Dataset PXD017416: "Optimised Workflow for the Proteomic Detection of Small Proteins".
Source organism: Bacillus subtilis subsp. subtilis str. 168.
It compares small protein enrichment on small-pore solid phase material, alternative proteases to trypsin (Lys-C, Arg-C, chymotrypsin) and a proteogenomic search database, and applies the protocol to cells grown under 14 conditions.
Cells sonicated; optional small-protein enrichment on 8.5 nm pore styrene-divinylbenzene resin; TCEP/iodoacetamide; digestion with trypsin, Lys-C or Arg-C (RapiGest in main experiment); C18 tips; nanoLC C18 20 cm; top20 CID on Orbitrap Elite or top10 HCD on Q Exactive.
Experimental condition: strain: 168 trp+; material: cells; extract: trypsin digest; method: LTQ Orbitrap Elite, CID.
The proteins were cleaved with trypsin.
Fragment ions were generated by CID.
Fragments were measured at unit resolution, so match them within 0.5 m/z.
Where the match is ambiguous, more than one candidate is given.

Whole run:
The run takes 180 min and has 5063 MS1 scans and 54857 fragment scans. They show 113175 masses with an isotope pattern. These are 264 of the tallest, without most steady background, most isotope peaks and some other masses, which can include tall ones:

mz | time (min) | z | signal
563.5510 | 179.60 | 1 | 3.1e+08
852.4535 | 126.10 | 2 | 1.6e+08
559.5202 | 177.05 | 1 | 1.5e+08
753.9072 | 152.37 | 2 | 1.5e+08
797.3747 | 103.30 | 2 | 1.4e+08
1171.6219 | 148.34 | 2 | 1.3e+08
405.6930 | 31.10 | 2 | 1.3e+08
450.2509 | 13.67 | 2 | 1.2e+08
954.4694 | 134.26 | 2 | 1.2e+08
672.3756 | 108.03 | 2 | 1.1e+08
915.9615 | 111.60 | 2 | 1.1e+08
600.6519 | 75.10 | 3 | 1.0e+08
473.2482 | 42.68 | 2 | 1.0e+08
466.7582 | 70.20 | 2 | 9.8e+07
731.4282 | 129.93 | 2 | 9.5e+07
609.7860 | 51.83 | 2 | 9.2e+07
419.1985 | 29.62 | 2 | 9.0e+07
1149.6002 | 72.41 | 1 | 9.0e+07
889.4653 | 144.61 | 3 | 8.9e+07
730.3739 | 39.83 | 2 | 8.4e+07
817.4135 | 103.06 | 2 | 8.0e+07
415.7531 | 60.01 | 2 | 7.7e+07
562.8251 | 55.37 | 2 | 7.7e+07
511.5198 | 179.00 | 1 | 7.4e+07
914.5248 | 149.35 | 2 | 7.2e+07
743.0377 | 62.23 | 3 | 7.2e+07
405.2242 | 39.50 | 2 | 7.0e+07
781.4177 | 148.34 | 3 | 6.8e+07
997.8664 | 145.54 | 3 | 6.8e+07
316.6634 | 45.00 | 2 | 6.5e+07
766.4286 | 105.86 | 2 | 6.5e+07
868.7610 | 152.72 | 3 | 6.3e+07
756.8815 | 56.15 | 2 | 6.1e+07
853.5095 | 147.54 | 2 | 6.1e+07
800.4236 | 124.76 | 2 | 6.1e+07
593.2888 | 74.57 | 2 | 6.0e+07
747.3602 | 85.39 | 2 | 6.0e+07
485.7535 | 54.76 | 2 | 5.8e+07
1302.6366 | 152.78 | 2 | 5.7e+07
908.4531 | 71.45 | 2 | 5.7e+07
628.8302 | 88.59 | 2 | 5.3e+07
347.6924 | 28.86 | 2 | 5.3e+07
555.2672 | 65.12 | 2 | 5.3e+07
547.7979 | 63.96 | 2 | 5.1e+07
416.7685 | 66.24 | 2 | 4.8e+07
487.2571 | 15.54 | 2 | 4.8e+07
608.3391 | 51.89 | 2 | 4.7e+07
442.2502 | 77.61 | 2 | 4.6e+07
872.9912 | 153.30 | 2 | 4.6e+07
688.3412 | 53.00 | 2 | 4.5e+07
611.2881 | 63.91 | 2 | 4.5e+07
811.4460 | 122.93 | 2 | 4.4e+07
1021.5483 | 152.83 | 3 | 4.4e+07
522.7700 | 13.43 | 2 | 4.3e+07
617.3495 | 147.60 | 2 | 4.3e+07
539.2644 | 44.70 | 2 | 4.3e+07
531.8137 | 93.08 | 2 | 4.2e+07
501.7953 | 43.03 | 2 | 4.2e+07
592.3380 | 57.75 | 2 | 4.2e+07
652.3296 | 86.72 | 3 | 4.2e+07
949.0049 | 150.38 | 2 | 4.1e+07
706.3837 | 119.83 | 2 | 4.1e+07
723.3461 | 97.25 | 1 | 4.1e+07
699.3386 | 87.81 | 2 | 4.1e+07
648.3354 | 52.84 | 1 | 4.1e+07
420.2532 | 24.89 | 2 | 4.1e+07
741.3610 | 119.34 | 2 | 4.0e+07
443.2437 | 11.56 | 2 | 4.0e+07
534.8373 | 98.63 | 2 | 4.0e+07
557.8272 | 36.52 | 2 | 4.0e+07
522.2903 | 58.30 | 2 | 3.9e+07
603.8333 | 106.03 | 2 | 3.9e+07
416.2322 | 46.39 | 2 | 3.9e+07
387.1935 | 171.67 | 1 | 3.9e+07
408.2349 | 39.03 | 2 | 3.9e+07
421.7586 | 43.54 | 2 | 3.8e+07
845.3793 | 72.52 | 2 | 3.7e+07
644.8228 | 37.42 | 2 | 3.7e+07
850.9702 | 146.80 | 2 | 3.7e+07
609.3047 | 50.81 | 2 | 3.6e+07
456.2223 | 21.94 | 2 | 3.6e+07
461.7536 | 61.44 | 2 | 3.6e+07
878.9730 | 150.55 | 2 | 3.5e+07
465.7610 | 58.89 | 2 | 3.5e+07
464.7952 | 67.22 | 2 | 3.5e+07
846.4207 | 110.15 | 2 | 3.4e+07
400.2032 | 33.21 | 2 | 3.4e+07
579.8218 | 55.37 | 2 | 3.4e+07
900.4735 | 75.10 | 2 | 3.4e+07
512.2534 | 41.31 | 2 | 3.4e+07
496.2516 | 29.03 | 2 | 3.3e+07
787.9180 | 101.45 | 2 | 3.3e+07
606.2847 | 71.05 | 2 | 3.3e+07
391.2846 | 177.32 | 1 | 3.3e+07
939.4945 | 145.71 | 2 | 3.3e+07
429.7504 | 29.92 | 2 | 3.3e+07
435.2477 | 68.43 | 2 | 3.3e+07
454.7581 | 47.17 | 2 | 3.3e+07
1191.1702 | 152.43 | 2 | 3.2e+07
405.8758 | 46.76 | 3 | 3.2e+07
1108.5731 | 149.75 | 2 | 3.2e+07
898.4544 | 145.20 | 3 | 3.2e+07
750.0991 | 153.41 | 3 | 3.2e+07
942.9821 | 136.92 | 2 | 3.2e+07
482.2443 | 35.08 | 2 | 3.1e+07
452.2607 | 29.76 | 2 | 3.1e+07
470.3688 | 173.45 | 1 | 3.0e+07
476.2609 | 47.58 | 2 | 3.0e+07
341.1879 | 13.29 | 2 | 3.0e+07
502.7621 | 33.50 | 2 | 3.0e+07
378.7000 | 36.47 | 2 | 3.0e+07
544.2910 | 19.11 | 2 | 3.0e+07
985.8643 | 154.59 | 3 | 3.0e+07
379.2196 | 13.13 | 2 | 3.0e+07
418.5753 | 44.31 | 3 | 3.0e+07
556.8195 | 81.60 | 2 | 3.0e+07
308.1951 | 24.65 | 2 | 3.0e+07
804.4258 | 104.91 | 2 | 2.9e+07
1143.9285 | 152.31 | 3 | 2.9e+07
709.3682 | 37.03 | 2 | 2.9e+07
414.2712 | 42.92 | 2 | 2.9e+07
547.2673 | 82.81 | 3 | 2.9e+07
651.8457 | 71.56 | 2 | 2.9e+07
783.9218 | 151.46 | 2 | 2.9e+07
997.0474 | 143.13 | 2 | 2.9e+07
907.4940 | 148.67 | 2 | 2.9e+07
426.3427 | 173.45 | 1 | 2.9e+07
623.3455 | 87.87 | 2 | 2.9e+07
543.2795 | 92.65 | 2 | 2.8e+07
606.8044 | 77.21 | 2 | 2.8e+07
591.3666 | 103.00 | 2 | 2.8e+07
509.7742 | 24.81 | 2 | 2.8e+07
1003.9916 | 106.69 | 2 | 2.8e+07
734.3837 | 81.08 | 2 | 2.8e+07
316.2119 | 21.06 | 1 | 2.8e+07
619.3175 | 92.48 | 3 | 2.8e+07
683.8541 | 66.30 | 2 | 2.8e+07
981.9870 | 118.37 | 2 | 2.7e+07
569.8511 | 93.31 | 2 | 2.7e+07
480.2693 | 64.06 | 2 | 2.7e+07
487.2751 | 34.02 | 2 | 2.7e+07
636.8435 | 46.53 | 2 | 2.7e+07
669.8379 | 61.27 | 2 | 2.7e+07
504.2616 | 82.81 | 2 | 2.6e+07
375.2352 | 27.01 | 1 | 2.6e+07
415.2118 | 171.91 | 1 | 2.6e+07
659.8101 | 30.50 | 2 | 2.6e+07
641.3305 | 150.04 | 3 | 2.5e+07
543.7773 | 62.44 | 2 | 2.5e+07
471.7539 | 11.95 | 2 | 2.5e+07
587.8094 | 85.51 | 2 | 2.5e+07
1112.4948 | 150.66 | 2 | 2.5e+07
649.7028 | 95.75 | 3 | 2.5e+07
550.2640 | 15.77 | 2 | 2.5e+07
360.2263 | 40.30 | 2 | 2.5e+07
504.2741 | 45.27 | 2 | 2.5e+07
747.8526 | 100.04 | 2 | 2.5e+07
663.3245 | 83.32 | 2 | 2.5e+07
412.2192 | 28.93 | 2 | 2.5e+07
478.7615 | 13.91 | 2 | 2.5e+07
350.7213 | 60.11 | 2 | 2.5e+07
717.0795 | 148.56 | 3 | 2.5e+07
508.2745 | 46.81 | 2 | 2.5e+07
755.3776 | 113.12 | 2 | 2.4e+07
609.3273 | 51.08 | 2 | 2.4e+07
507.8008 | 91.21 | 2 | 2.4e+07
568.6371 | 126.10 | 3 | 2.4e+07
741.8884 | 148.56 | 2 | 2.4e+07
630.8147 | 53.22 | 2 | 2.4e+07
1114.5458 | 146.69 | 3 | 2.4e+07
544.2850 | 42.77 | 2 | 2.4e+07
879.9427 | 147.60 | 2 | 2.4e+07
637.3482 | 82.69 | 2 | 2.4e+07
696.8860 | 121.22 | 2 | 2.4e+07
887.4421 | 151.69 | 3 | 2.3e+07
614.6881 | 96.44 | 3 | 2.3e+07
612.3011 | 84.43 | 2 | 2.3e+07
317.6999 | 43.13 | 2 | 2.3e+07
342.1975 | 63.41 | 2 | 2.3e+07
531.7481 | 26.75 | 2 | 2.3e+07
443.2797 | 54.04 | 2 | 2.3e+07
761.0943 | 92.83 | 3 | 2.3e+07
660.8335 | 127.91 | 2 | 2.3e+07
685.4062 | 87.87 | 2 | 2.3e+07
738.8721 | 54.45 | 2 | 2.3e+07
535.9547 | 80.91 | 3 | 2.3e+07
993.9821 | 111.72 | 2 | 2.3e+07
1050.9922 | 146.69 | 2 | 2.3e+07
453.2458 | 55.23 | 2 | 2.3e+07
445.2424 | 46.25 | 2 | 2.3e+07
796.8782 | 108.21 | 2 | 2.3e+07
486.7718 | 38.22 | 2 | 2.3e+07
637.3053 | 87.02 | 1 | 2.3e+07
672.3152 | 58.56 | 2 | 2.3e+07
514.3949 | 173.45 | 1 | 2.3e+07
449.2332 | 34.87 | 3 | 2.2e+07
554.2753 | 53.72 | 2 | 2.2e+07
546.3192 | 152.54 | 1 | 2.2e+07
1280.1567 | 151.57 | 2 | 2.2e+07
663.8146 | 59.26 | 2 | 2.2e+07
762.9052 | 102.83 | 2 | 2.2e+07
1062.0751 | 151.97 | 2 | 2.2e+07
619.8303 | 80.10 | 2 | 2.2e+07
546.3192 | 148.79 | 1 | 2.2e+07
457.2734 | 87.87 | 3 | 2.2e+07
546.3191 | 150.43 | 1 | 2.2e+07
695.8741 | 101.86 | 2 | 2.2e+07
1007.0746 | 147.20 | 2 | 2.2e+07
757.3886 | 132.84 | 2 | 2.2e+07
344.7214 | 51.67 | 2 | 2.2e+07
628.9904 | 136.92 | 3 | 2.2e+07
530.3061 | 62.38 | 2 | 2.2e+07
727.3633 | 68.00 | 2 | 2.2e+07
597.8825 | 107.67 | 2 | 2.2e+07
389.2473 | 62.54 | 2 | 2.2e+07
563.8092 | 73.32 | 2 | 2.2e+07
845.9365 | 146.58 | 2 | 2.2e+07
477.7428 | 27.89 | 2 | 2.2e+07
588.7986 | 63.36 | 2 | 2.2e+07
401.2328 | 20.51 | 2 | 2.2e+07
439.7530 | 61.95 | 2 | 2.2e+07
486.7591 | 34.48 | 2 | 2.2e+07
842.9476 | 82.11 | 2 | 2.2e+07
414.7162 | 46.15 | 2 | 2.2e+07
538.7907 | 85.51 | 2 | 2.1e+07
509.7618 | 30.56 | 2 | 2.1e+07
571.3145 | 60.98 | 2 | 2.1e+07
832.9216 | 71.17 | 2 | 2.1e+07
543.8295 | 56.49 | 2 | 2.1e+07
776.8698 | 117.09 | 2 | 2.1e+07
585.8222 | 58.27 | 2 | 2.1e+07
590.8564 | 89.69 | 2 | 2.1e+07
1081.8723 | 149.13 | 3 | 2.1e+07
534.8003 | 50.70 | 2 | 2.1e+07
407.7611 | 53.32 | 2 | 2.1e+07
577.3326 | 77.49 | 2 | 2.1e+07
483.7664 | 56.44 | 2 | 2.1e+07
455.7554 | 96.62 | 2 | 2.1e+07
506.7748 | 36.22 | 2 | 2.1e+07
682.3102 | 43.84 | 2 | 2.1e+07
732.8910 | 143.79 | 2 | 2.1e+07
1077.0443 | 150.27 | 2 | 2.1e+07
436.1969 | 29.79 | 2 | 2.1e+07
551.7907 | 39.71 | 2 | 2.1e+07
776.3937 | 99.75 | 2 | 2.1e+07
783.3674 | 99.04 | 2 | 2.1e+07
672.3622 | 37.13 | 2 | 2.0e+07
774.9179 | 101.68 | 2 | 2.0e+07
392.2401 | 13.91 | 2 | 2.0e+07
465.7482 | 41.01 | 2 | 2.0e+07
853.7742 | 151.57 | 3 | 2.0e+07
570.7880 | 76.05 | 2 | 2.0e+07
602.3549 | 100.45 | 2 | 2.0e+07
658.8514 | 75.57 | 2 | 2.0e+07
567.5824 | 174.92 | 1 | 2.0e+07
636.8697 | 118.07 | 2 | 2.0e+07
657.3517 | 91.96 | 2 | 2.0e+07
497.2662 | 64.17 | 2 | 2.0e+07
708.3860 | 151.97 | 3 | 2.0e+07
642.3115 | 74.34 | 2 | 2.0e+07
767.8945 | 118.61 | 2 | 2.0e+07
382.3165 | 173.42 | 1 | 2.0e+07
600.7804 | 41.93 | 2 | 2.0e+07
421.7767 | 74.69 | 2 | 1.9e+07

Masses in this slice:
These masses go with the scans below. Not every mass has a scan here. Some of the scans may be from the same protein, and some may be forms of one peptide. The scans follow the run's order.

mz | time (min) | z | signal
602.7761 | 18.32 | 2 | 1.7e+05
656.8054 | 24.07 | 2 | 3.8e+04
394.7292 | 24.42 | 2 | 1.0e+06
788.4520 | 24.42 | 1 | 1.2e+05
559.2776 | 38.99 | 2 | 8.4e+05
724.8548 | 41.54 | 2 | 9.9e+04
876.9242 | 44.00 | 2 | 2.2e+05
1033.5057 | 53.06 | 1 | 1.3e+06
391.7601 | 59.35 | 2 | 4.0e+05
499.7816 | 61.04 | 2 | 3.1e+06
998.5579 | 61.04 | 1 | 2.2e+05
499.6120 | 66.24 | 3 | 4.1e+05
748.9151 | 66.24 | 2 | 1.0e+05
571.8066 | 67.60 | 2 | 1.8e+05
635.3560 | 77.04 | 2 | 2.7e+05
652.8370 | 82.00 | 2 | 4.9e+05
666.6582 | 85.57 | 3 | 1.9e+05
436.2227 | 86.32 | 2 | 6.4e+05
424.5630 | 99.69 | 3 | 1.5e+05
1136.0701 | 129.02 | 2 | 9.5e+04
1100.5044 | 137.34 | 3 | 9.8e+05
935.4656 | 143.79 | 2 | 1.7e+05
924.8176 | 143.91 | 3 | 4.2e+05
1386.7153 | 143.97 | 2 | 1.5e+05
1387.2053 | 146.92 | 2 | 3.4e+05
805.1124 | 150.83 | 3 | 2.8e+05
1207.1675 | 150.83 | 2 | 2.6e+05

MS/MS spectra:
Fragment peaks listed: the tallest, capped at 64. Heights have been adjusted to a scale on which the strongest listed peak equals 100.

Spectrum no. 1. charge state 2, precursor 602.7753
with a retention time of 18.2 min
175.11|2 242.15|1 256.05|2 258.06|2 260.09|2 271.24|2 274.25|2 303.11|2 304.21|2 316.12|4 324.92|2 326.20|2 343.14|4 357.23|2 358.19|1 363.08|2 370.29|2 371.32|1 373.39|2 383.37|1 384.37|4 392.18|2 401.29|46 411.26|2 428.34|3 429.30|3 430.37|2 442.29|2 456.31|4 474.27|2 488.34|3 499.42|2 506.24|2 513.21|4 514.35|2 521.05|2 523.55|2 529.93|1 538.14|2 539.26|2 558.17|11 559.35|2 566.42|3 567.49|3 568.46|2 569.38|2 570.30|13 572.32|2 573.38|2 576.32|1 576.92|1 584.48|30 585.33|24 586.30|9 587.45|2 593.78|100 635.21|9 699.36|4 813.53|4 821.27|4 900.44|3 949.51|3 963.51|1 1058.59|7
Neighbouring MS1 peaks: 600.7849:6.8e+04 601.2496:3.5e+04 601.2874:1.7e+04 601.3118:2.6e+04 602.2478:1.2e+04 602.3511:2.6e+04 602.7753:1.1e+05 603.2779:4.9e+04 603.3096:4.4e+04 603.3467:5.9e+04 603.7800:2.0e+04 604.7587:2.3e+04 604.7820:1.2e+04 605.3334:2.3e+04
Matched peaks:
392.18 y4
635.21 y6
821.27 y8
949.51 y9
256.05 b3
384.37 b4
570.30 b6
699.36 b7
813.53 b8
900.44 b9
1058.59 b11
488.34 y5-H2O
593.78 precursor-H2O++
Sequence: LAAQGEENSGTQ - 0.99
From: Uncharacterized oxidoreductase YkwC (ykwC, O34948)

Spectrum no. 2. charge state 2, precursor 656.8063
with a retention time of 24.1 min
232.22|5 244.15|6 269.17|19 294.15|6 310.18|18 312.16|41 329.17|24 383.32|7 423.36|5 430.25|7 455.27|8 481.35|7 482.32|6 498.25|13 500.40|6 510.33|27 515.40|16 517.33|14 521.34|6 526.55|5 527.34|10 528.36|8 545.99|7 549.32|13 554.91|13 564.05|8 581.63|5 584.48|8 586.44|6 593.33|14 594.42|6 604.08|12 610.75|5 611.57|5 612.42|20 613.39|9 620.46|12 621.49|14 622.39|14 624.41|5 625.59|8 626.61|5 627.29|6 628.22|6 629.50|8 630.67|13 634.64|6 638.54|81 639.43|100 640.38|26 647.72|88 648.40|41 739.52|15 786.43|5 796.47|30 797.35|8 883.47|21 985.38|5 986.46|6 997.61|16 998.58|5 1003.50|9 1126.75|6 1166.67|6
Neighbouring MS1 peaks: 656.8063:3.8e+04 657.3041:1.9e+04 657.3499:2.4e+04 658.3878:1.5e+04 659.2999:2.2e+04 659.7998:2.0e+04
Matched peaks:
310.18 y2
423.36 y3
510.33 y4
638.54 y5
739.52 y6
796.47 y7
883.47 y8
997.61 y9
1126.75 y10
564.05 y10++
430.25 b4
517.33 b5
1003.50 b10
1166.67 b11
620.46 y5-H2O
621.49 y5-NH3
554.91 y10-H2O++
500.40 b5-NH3
786.43 b8-NH3
985.38 b10-H2O
986.46 b10-NH3
647.72 precursor-H2O++
797.35 y7 M+1
998.58 y9 M+1
Sequence: GEENSGTQSIYK - 0.99
From: Uncharacterized oxidoreductase YkwC (ykwC, O34948)

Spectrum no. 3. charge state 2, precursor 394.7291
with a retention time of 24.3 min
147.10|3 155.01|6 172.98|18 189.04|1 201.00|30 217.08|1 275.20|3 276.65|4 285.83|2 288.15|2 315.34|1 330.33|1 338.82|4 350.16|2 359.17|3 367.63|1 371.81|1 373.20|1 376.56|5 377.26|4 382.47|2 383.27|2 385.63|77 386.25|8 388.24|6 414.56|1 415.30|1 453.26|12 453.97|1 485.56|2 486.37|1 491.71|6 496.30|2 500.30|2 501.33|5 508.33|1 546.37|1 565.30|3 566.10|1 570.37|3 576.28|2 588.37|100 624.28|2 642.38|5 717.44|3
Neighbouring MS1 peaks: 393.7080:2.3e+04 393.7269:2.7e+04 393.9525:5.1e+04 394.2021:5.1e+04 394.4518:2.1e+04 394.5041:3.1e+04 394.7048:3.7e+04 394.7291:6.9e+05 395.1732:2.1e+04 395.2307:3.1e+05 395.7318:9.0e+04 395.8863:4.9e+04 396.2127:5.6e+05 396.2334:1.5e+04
Matched peaks:
147.10 y1
275.20 y2
388.24 y3
501.33 y4
588.37 y5
717.44 y6
359.17 y6++
201.00 b2
288.15 b3
642.38 b6
570.37 y5-H2O
172.98 a2
385.63 precursor-H2O++
Sequence: AESILQK - 0.99
From: Uncharacterized oxidoreductase YkwC (ykwC, O34948)

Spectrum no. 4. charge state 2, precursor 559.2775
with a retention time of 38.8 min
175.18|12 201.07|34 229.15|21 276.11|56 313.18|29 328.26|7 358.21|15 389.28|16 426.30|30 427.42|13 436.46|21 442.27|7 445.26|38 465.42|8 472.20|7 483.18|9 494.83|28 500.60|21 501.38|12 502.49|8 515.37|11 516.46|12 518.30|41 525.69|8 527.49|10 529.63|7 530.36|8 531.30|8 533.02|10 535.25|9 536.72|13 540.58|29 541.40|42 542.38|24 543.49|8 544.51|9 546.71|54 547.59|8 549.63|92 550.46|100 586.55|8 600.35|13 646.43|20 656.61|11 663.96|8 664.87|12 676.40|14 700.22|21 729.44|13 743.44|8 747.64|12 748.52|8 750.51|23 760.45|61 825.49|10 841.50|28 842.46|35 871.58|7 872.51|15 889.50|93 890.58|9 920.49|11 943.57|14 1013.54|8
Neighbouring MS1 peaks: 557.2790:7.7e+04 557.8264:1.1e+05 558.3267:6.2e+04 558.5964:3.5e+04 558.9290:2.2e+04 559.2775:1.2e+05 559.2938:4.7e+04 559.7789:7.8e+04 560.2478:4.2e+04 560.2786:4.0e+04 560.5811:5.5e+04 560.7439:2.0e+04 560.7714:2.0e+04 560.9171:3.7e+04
Matched peaks:
175.18 y1
276.11 y2
389.28 y3
518.30 y4
646.43 y5
760.45 y6
889.50 y7
445.26 y7++
229.15 b2
358.21 b3
472.20 b4
600.35 b5
729.44 b6
842.46 b7
943.57 b8
743.44 y6-NH3
871.58 y7-H2O
825.49 b7-NH3
201.07 a2
550.46 precursor-H2O++
890.58 y7 M+1
Sequence: DIENQEITR - 0.99
From: Uncharacterized protein YxjH (yxjH, P42319)

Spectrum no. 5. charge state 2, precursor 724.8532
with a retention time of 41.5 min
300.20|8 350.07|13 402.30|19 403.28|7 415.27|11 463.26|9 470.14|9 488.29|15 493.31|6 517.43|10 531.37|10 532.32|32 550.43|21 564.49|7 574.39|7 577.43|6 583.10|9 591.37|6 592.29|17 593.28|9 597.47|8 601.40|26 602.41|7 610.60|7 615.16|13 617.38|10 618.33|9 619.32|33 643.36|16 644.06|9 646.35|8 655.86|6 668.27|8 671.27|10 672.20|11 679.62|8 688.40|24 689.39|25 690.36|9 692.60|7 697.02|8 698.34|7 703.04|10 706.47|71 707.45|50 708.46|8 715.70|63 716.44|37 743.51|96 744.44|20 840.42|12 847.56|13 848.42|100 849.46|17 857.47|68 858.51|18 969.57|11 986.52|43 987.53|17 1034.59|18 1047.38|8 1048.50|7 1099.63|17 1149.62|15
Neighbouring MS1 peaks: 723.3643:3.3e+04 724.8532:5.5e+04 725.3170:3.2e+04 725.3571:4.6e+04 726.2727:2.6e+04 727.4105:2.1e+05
Matched peaks:
402.30 y3
517.43 y4
646.35 y5
743.51 y6
857.47 y7
986.52 y8
1099.63 y9
550.43 y9++
643.36 y11++
350.07 b3
463.26 b4
592.29 b5
706.47 b6
1047.38 b9
840.42 y7-NH3
574.39 b5-H2O
688.40 b6-H2O
689.39 b6-NH3
715.70 precursor-H2O++
403.28 y3 M+1
593.28 b5 M+1
690.36 b6-NH3 M+1
744.44 y6 M+1
858.51 y7 M+1
987.53 y8 M+1
1048.50 b9 M+1
Sequence: YGELENPEDVKR - 0.99
From: Uncharacterized protein YxjH (yxjH, P42319)

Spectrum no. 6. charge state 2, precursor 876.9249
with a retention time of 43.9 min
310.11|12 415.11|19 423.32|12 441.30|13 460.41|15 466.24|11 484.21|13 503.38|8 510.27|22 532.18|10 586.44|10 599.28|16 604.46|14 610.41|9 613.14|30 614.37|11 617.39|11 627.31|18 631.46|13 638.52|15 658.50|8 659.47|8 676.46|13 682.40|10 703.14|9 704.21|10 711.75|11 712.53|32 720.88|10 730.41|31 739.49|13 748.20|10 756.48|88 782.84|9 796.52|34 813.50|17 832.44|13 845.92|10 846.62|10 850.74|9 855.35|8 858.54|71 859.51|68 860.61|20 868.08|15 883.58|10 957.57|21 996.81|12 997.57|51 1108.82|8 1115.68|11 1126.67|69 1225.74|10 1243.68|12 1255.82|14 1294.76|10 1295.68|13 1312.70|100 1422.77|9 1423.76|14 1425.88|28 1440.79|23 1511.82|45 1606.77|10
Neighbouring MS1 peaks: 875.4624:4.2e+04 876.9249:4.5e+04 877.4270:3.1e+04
Against scan 2, the neutral mass is about 440.24 Da heavier. The peaks in common include scan 2's y4, y5, y6, y7, y8, y9 and y10. Shifted by that mass: that scan's b5 to 957.57 (b9 here), b11 to 1606.77 (b15 here).
Matched peaks:
510.27 y4
638.52 y5
739.49 y6
796.52 y7
883.58 y8
997.57 y9
1126.67 y10
1255.82 y11
1312.70 y12
1440.79 y13
720.88 y13++
1511.82 y14
441.30 b4
627.31 b6
756.48 b7
957.57 b9
1115.68 b11
1243.68 b12
1606.77 b15
1295.68 y12-NH3
1422.77 y13-H2O
1423.76 y13-NH3
610.41 b6-NH3
1225.74 b12-H2O
423.32 b4-H2O or y3
868.08 precursor-H2O++
Sequence: (+57.02)-LAAQGEENSGTQSIYK - 0.70
From: Uncharacterized oxidoreductase YkwC (ykwC, O34948), if the peptide is right

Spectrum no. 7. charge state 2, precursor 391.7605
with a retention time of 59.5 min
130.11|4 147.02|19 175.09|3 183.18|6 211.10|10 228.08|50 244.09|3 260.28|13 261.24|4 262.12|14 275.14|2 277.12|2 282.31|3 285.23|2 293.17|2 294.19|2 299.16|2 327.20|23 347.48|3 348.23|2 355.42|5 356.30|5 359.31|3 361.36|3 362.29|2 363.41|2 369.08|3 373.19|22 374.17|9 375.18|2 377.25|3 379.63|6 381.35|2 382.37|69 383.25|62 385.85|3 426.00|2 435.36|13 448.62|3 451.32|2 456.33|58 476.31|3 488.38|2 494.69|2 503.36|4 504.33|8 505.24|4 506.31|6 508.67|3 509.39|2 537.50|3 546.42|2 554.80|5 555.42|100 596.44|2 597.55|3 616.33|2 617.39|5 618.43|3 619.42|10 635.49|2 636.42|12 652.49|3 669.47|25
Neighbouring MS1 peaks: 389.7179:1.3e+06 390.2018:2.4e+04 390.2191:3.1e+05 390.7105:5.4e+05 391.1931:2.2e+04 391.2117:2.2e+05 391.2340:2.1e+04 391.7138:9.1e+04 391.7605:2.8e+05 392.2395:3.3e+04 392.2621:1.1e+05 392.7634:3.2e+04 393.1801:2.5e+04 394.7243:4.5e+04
Matched peaks:
147.02 y1
260.28 y2
359.31 y3
456.33 y4
555.42 y5
669.47 y6
228.08 b2
327.20 b3
636.42 b6
130.11 y1-NH3
211.10 b2-NH3
506.31 b5-NH3
619.42 b6-NH3
299.16 a3
382.37 precursor-H2O++
Sequence: LNVPVIK - 0.99
From: NDP-glycosyltransferase YjiC (yjiC, O34539)

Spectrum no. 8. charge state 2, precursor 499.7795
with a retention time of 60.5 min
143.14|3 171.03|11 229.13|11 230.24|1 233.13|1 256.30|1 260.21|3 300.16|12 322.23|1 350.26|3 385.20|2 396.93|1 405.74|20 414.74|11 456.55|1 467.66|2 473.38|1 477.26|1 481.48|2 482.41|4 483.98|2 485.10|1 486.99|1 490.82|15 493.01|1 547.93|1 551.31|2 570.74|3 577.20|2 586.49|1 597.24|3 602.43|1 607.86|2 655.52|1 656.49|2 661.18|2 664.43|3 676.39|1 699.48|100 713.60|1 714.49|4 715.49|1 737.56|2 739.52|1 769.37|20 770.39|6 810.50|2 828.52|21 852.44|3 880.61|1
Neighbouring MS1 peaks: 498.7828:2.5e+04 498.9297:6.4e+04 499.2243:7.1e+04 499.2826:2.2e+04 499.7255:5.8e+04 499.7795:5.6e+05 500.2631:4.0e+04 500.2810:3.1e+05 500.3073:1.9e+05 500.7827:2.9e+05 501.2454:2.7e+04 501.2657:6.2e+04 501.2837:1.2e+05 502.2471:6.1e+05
Matched peaks:
260.21 y2
699.48 y6
350.26 y6++
828.52 y7
414.74 y7++
171.03 b2
300.16 b3
852.44 b8
405.74 y7-H2O++
143.14 a2
490.82 precursor-H2O++
Sequence: GLEPENVLK - 0.99
From: Uncharacterized oxidoreductase YkwC (ykwC, O34948)

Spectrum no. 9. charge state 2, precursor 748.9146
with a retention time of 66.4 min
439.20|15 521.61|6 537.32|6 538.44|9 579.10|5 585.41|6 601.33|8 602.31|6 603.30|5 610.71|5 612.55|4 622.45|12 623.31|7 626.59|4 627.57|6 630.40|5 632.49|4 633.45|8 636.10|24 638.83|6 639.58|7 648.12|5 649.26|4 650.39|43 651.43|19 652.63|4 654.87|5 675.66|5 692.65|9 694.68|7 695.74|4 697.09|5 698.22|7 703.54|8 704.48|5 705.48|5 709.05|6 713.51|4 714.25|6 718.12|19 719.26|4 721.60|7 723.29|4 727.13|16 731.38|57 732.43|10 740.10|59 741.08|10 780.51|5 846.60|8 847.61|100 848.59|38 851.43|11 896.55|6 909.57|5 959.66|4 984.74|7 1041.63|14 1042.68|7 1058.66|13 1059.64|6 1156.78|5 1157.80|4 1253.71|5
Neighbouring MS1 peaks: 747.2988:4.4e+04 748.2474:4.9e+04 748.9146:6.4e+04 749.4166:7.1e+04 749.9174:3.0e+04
Matched peaks:
538.44 y4
651.43 y5
847.61 y7
984.74 y8
1041.63 y9
1156.78 y10
636.10 y11++
692.65 y12++
650.39 b6
846.60 b8
959.66 b9
1058.66 b10
1253.71 y11-NH3
622.45 a6
439.20 y3 or b4-NH3
633.45 y5-H2O or b6-NH3
740.10 precursor-H2O++
848.59 y7 M+1
1042.68 y9 M+1
1059.64 b10 M+1
1157.80 y10 M+1
Sequence: ILNDGHPVLVYTR - 0.99
From: Uncharacterized oxidoreductase YkwC (ykwC, O34948)

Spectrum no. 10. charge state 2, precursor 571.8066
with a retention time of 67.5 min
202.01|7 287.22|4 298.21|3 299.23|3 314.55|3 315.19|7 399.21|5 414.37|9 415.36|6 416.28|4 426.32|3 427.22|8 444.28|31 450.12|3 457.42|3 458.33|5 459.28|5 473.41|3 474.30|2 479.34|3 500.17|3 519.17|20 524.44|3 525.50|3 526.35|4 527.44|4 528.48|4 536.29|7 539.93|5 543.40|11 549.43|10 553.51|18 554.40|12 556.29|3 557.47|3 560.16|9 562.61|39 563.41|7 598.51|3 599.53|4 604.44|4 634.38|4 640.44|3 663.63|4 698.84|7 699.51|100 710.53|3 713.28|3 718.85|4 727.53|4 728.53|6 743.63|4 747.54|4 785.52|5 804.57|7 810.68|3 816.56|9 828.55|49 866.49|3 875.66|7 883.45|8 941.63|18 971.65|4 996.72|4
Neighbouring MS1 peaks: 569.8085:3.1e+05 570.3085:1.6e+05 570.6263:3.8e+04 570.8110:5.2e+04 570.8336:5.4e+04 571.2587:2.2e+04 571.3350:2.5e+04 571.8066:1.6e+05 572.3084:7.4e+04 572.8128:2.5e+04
Matched peaks:
473.41 y4
699.51 y6
828.55 y7
941.63 y8
315.19 b3
444.28 b4
883.45 b8
426.32 b4-H2O
427.22 b4-NH3
866.49 b8-NH3
287.22 a3
562.61 precursor-H2O++
Sequence: (+57.02)-SGLEPENVLK - 0.40
From: Uncharacterized oxidoreductase YkwC (ykwC, O34948), if the peptide is right

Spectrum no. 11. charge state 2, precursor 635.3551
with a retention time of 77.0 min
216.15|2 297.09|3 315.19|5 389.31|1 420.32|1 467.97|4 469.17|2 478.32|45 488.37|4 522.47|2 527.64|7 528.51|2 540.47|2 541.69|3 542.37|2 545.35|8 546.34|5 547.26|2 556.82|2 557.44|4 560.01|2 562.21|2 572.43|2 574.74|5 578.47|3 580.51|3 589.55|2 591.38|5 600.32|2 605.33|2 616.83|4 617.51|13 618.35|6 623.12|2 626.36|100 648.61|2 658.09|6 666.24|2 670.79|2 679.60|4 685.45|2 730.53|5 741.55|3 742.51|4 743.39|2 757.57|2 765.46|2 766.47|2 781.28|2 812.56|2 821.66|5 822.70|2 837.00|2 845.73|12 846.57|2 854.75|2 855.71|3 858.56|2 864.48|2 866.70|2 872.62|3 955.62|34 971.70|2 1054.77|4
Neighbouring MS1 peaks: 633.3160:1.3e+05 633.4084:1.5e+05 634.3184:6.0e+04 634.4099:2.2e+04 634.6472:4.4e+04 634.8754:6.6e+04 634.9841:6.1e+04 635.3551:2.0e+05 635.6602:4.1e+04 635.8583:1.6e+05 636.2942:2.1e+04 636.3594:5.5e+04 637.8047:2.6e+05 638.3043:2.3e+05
Matched peaks:
389.31 y3
488.37 y4
617.51 y5
730.53 y6
858.56 y7
955.62 y8
478.32 y8++
1054.77 y9
315.19 b3
600.32 y5-NH3
765.46 b7-NH3
864.48 b8-NH3
626.36 precursor-H2O++
618.35 y5 M+1
Sequence: QSVPQLEVLEK - 0.99
From: NDP-glycosyltransferase YjiC (yjiC, O34539)

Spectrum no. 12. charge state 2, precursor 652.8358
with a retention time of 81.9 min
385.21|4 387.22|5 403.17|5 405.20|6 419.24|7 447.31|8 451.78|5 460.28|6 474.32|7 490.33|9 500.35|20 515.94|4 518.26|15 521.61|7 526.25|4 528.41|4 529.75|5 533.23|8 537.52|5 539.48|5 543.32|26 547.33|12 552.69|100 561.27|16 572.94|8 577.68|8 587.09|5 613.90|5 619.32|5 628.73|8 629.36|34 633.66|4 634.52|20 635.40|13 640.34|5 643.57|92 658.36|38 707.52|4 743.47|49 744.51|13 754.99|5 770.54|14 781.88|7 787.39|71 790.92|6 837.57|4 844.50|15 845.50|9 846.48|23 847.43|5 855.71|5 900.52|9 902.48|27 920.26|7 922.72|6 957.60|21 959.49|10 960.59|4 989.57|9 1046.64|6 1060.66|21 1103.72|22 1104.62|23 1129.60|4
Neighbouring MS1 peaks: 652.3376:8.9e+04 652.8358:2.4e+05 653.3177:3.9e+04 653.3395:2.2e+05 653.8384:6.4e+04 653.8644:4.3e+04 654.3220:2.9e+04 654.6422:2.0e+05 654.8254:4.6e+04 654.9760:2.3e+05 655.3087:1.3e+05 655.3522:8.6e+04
Matched peaks:
474.32 y4
561.27 y5
658.36 y6
787.39 y7
900.52 y8
957.60 y9
1104.62 y10
552.69 y10++
405.20 b4
518.26 b5
543.32 y5-H2O
640.34 y6-H2O
387.22 b4-H2O
500.35 b5-H2O
629.36 b6-H2O
490.33 a5
643.57 precursor-H2O++
Sequence: TVFGIEPSPAMR - 0.98
From: Uncharacterized methyltransferase YrrT (yrrT, O32029)

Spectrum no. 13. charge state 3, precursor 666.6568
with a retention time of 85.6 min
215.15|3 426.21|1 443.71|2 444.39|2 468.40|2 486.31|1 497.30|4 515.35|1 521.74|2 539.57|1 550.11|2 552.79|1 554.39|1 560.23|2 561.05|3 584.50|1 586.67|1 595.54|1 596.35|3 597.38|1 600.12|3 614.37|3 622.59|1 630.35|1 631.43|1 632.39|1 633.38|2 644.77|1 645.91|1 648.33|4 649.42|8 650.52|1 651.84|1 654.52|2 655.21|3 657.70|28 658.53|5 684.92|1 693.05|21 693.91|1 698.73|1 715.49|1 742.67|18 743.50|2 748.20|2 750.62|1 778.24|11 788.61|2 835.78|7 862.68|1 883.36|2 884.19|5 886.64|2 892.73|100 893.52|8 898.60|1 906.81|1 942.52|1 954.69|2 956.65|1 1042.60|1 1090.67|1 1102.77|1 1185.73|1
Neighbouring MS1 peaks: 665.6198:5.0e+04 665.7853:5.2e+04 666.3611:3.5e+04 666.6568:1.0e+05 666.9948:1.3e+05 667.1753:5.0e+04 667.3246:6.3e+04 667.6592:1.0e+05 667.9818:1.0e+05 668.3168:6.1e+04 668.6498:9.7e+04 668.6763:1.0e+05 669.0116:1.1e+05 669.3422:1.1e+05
Matched peaks:
600.12 y10++
657.70 y11++
693.05 y12++
742.67 y13++
778.24 y14++
835.78 y15++
892.73 y16++
215.15 b2
614.37 b6
648.33 y11-H2O++
497.30 b5-H2O
596.35 b6-H2O
597.38 b6-H2O M+1
Sequence: TINDAVADRPDDLTITMH - 0.99
From: Uncharacterized protein YxjH (yxjH, P42319)

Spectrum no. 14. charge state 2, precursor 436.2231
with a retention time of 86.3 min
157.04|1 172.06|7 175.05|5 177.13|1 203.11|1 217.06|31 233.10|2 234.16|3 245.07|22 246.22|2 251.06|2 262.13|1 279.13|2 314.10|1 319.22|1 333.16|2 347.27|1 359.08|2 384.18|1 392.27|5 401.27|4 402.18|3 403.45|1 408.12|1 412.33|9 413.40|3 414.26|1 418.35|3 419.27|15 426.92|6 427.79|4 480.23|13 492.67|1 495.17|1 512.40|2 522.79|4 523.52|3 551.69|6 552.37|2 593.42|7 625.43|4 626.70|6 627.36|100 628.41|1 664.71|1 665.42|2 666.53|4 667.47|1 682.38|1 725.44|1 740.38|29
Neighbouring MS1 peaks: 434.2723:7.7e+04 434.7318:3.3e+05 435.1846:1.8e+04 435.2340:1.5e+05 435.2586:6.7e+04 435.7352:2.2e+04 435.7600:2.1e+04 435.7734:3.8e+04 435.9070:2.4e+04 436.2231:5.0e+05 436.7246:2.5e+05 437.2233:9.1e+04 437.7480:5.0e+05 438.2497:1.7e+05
Matched peaks:
333.16 y3
480.23 y4
627.36 y5
740.38 y6
245.07 b2
392.27 b3
217.06 a2
628.41 y5 M+1
Sequence: MLFFGEK - 0.98
From: Uncharacterized protein YxjH (yxjH, P42319)

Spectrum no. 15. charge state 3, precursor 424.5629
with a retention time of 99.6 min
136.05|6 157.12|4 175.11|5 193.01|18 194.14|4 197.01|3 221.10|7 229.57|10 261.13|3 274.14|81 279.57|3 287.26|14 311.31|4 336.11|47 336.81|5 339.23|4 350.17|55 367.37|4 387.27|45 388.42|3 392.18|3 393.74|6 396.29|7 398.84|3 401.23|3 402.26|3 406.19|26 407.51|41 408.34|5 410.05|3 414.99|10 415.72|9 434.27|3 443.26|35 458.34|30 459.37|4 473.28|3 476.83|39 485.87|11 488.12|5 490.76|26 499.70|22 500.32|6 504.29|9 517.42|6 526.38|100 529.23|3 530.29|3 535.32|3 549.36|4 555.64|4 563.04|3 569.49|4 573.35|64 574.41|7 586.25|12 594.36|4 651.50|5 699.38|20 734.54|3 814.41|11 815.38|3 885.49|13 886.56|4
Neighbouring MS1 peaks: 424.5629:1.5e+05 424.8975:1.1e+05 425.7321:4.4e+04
Matched peaks:
175.11 y1
274.14 y2
387.27 y3
458.34 y4
229.57 y4++
573.35 y5
287.26 y5++
526.38 y9++
221.10 b2
336.11 b3
473.28 b4
586.25 b5
699.38 b6
350.17 b6++
814.41 b7
407.51 b7++
885.49 b8
443.26 b8++
499.70 b9++
549.36 b10++
157.12 y1-H2O
490.76 b9-H2O++
193.01 a2
136.05 immonium Y
388.42 y3 M+1
459.37 y4 M+1
574.41 y5 M+1
815.38 b7 M+1
886.56 b8 M+1
Sequence: GYDHILDAIVR - 0.99
From: Uncharacterized methyltransferase YrrT (yrrT, O32029)

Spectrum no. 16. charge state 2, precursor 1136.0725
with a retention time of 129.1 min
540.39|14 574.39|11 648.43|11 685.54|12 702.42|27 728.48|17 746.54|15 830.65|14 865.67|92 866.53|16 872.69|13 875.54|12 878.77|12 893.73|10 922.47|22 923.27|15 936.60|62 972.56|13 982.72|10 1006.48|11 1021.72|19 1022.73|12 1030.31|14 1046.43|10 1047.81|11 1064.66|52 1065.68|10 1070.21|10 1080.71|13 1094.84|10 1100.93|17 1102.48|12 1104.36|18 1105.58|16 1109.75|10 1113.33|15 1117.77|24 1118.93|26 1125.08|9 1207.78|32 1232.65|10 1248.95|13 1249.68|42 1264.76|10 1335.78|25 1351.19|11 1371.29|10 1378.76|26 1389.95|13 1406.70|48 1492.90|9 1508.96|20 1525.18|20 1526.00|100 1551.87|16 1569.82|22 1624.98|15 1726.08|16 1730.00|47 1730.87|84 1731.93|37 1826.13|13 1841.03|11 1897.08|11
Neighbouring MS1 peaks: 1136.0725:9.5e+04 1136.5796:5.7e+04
Matched peaks:
574.39 y5
702.42 y6
865.67 y7
936.60 y8
1064.66 y9
1249.68 y11
1378.76 y12
1526.00 y13
1624.98 y14
1726.08 y15
1841.03 y16
1030.31 y18++
746.54 b7
893.73 b8
1207.78 b11
1335.78 b12
1406.70 b13
1569.82 b14
1826.13 b16
1897.08 b17
685.54 y6-NH3
1117.77 y10-H2O
1232.65 y11-NH3
728.48 b7-H2O
875.54 b8-H2O
1551.87 b14-H2O
866.53 y7 M+1
1065.68 y9 M+1
Sequence: IVFADTVFENAQAYQQAIDK - 0.99
From: Uncharacterized methyltransferase YrrT (yrrT, O32029)

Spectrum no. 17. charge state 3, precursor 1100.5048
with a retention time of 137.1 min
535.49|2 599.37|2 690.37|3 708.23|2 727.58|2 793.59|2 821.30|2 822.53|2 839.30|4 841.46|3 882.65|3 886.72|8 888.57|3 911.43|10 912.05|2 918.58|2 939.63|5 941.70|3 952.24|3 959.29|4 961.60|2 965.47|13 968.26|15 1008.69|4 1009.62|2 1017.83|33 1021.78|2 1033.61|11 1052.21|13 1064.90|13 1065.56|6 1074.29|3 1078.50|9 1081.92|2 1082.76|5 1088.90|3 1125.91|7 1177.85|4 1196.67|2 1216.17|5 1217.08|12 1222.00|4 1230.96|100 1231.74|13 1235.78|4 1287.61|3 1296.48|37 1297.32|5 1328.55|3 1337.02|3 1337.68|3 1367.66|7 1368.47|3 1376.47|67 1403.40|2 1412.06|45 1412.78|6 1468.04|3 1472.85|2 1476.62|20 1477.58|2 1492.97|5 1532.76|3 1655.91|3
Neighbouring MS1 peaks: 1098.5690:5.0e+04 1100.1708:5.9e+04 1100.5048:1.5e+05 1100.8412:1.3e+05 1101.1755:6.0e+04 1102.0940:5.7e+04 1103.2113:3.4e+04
Matched peaks:
939.63 y10
1472.85 y14
1230.96 y23++
1296.48 y24++
1376.47 y25++
1412.06 y26++
1476.62 y27++
708.23 b6
839.30 b7
1196.67 b10
Sequence: EAFEAC(+57.02)MPIFSLMGENIQYQ(+0.98)GPAGSGQHTK - 0.80
From: Uncharacterized oxidoreductase YkwC (ykwC, O34948), if the peptide is right

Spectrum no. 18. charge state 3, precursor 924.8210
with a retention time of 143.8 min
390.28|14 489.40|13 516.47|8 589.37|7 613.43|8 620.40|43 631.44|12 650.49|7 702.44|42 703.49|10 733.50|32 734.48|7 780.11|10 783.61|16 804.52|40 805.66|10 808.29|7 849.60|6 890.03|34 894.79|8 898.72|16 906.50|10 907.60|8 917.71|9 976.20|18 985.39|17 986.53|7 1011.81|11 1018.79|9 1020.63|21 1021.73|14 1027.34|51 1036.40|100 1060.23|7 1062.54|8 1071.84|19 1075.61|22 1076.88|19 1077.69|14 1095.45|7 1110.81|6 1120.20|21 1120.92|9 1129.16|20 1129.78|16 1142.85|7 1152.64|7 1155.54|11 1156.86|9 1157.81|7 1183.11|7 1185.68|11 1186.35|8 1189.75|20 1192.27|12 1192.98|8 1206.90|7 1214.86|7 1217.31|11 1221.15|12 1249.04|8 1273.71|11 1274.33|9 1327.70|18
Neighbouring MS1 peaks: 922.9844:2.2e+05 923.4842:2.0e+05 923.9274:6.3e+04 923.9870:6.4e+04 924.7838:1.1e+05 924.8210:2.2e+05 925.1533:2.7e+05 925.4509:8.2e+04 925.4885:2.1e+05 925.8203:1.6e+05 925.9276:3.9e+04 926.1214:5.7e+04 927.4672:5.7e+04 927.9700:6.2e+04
Matched peaks:
390.28 y4
489.40 y5
620.40 y6
733.50 y7
804.52 y8
917.71 y9
1018.79 y10
1075.61 y11
1189.75 y12
780.11 y16++
894.79 y19++
1036.40 y22++
1071.84 y23++
1129.16 y24++
1185.68 y25++
516.47 b5
631.44 b6
702.44 b7
898.72 b9
1214.86 b13
1327.70 b14
849.60 b18++
985.39 b21++
1020.63 b22++
1142.85 b24++
1192.27 b25++
1027.34 y22-H2O++
1062.54 y23-H2O++
1120.20 y24-H2O++
613.43 b6-H2O
783.61 b17-H2O++
976.20 b21-H2O++
1011.81 b22-H2O++
1183.11 b25-H2O++
703.49 b7 M+1
734.48 y7 M+1
805.66 y8 M+1
Sequence: ALFALDAPVSGGDIGAQNGTLAIMVGGEK - 0.90
From: Uncharacterized oxidoreductase YkwC (ykwC, O34948)

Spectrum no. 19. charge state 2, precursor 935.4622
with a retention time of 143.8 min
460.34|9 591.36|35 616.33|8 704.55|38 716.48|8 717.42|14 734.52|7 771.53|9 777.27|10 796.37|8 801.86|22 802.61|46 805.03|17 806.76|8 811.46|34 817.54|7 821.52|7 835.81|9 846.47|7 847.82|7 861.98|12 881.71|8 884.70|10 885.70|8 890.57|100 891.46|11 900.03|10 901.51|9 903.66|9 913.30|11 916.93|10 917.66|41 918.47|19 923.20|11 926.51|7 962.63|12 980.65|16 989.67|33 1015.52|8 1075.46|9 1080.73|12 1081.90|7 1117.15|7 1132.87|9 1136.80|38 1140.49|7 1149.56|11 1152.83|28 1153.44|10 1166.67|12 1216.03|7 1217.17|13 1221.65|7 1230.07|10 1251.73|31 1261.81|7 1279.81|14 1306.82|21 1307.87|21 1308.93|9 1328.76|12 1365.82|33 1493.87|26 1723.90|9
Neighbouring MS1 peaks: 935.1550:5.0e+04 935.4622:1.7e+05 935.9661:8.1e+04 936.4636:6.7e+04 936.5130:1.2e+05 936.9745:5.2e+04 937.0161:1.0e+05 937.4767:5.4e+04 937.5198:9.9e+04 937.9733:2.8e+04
Matched peaks:
460.34 y4
591.36 y5
704.55 y6
890.57 y7
989.67 y8
1136.80 y9
1251.73 y10
1365.82 y11
1493.87 y12
811.46 y13++
861.98 y14++
734.52 b6
980.65 b8
1166.67 b9
1279.81 b10
1723.90 b14
802.61 y13-H2O++
716.48 b6-H2O
717.42 b6-NH3
962.63 b8-H2O
1149.56 b9-NH3
1261.81 b10-H2O
926.51 precursor-H2O++
891.46 y7 M+1
Sequence: FTQQNDFVWIMEAIK - 0.99
From: Uncharacterized methyltransferase YrrT (yrrT, O32029)

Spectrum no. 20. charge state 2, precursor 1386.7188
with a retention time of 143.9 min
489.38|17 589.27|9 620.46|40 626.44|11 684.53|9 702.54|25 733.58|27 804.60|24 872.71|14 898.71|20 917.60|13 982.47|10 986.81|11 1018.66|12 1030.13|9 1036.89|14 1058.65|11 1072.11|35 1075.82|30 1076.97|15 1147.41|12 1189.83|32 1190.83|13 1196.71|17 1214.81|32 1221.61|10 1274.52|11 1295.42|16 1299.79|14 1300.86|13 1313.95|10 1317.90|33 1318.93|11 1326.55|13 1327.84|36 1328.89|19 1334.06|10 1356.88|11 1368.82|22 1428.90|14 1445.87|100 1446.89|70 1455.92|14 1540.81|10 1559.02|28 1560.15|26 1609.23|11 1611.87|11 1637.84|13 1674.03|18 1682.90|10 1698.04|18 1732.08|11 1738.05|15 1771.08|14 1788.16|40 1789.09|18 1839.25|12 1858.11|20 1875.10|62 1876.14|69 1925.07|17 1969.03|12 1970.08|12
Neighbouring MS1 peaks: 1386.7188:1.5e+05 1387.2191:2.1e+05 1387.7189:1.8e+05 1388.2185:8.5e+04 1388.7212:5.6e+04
The same neutral mass as scan 18, at another charge and at about the same time. Shared peaks include scan 18's y5, y6, y7, y8, y9, y10, y11 and y12.
Matched peaks:
489.38 y5
620.46 y6
733.58 y7
804.60 y8
917.60 y9
1018.66 y10
1075.82 y11
1189.83 y12
1317.90 y13
1445.87 y15
1559.02 y16
1674.03 y17
1788.16 y19
1875.10 y20
702.54 b7
898.71 b9
1214.81 b13
1327.84 b14
1455.92 b16
1698.04 b18
1058.65 y11-NH3
1428.90 y15-NH3
1771.08 y19-NH3
1858.11 y20-NH3
684.53 b7-H2O
1196.71 b13-H2O
1738.05 b19-NH3
1356.88 a15
1299.79 y13-H2O or a14
1076.97 y11 M+1
1190.83 y12 M+1
1318.93 y13 M+1
1328.89 b14 M+1
1446.89 y15 M+1
1560.15 y16 M+1
1789.09 y19 M+1
1876.14 y20 M+1
Sequence: ALFALDAPVSGGDIGAQNGTLAIMVGGEK - 0.99
From: Uncharacterized oxidoreductase YkwC (ykwC, O34948)

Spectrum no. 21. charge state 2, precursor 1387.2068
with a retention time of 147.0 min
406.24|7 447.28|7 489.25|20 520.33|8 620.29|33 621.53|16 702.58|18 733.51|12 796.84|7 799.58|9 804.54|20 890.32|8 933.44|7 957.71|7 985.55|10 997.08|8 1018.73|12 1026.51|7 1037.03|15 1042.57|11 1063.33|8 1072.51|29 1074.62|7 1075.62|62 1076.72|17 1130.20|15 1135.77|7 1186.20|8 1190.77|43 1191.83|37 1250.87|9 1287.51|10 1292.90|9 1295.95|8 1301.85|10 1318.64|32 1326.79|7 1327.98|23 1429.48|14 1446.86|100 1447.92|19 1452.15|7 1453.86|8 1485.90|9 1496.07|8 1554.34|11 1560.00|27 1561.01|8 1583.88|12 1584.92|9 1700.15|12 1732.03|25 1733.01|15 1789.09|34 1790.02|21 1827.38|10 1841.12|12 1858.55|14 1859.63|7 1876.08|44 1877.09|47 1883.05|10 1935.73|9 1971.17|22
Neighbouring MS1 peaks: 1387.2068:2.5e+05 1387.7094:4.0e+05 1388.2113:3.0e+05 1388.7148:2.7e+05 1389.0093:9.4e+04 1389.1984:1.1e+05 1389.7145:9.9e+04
Against scan 18, this peptide measures about 0.96 Da heavier. The peaks in common include scan 18's b7, b14, y6, y7, y8, y10 and y11.
Matched peaks:
620.29 y6
733.51 y7
804.54 y8
1018.73 y10
1075.62 y11
1190.77 y12
1318.64 y13
1446.86 y15
1560.00 y16
1732.03 y18
1789.09 y19
1876.08 y20
1072.51 y23++
1186.20 y25++
702.58 b7
799.58 b8
985.55 b10
1042.57 b11
1327.98 b14
1583.88 b17
1301.85 y13-NH3
1063.33 y23-H2O++
957.71 a10
1076.72 y11 M+1
1191.83 y12 M+1
1447.92 y15 M+1
1561.01 y16 M+1
1584.92 b17 M+1
1733.01 y18 M+1
1790.02 y19 M+1
1877.09 y20 M+1
Sequence: ALFALDAPVSGGDIGAQN(+0.98)GTLAIMVGGEK - 0.98
From: Uncharacterized oxidoreductase YkwC (ykwC, O34948)

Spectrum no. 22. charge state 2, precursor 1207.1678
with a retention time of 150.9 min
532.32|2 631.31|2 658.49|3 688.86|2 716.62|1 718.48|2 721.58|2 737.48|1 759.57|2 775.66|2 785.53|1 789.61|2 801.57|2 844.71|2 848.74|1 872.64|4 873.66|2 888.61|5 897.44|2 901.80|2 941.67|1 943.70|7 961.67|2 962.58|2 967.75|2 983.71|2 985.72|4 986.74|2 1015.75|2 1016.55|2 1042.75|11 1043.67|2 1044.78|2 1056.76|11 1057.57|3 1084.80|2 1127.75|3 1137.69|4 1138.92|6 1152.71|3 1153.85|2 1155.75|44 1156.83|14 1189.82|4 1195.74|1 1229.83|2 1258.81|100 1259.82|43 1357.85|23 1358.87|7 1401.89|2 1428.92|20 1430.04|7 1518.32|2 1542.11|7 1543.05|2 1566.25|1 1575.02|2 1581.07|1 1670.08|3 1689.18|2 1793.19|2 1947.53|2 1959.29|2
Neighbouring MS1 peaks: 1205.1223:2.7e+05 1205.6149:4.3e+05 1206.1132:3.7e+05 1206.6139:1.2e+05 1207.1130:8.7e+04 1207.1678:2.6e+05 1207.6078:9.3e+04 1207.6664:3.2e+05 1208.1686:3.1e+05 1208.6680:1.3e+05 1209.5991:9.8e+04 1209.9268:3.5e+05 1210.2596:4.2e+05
Matched peaks:
961.67 y8
1258.81 y11
1357.85 y12
1428.92 y13
1542.11 y14
1670.08 y15
872.64 b8
985.72 b9
1056.76 b10
1155.75 b11
943.70 y8-H2O
1015.75 y9-NH3
1137.69 b11-H2O
1127.75 a11
873.66 b8 M+1
986.74 b9 M+1
1057.57 b10 M+1
1156.83 b11 M+1
1259.82 y11 M+1
1358.87 y12 M+1
1430.04 y13 M+1
1543.05 y14 M+1
Sequence: LPAVSFEQLAVPEALNIVFMPK - 0.90
From: NDP-glycosyltransferase YjiC (yjiC, O34539)

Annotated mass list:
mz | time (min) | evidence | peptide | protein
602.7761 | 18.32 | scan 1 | LAAQGEENSGTQ | ykwC
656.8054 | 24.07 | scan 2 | GEENSGTQSIYK | ykwC
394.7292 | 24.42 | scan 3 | AESILQK | ykwC
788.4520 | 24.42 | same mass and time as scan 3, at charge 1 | AESILQK | ykwC
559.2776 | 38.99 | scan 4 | DIENQEITR | yxjH
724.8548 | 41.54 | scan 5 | YGELENPEDVKR | yxjH
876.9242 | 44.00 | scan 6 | (+57.02)-LAAQGEENSGTQSIYK (uncertain) | ykwC, if the peptide is right
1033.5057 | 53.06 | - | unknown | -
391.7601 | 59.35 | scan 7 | LNVPVIK | yjiC
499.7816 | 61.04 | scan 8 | GLEPENVLK | ykwC
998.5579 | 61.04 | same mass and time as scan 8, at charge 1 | GLEPENVLK | ykwC
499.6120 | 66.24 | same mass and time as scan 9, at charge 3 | ILNDGHPVLVYTR | ykwC
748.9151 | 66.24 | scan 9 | ILNDGHPVLVYTR | ykwC
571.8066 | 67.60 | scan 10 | (+57.02)-SGLEPENVLK (only a guess) | ykwC, if the peptide is right
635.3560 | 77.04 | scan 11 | QSVPQLEVLEK | yjiC
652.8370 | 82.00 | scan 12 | TVFGIEPSPAMR | yrrT
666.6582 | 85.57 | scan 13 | TINDAVADRPDDLTITMH | yxjH
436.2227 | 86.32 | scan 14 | MLFFGEK | yxjH
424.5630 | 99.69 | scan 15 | GYDHILDAIVR | yrrT
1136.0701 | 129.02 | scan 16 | IVFADTVFENAQAYQQAIDK | yrrT
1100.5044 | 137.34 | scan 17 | EAFEAC(+57.02)MPIFSLMGENIQYQ(+0.98)GPAGSGQHTK (uncertain) | ykwC, if the peptide is right
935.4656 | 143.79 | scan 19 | FTQQNDFVWIMEAIK | yrrT
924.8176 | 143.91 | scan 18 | ALFALDAPVSGGDIGAQNGTLAIMVGGEK | ykwC
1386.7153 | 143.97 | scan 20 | ALFALDAPVSGGDIGAQNGTLAIMVGGEK | ykwC
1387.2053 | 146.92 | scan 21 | ALFALDAPVSGGDIGAQN(+0.98)GTLAIMVGGEK | ykwC
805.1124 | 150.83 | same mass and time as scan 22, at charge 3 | LPAVSFEQLAVPEALNIVFMPK | yjiC
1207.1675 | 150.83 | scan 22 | LPAVSFEQLAVPEALNIVFMPK | yjiC

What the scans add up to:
- Scans 1, 2, 3, 8, 9, 18, 20 and 21: 6 peptides of Uncharacterized oxidoreductase YkwC (ykwC, O34948). These scans cover residues 21-33, 38-44, 114-142, 197-205 and 269-284 of its 288 residues. Scans 6, 10 and 17 may belong here too.
- Scans 4, 5, 13 and 14: 4 peptides of Uncharacterized protein YxjH (yxjH, P42319). These scans cover residues 53-61, 154-160, 231-248 and 314-325 of its 377 residues.
- Scans 7, 11 and 22: 3 peptides of NDP-glycosyltransferase YjiC (yjiC, O34539). These scans cover residues 119-125, 163-184 and 276-286 of its 392 residues.
- Scans 12, 15, 16 and 19: 4 peptides of Uncharacterized methyltransferase YrrT (yrrT, O32029). These scans cover residues 33-43, 69-80, 142-161 and 198-212 of its 213 residues.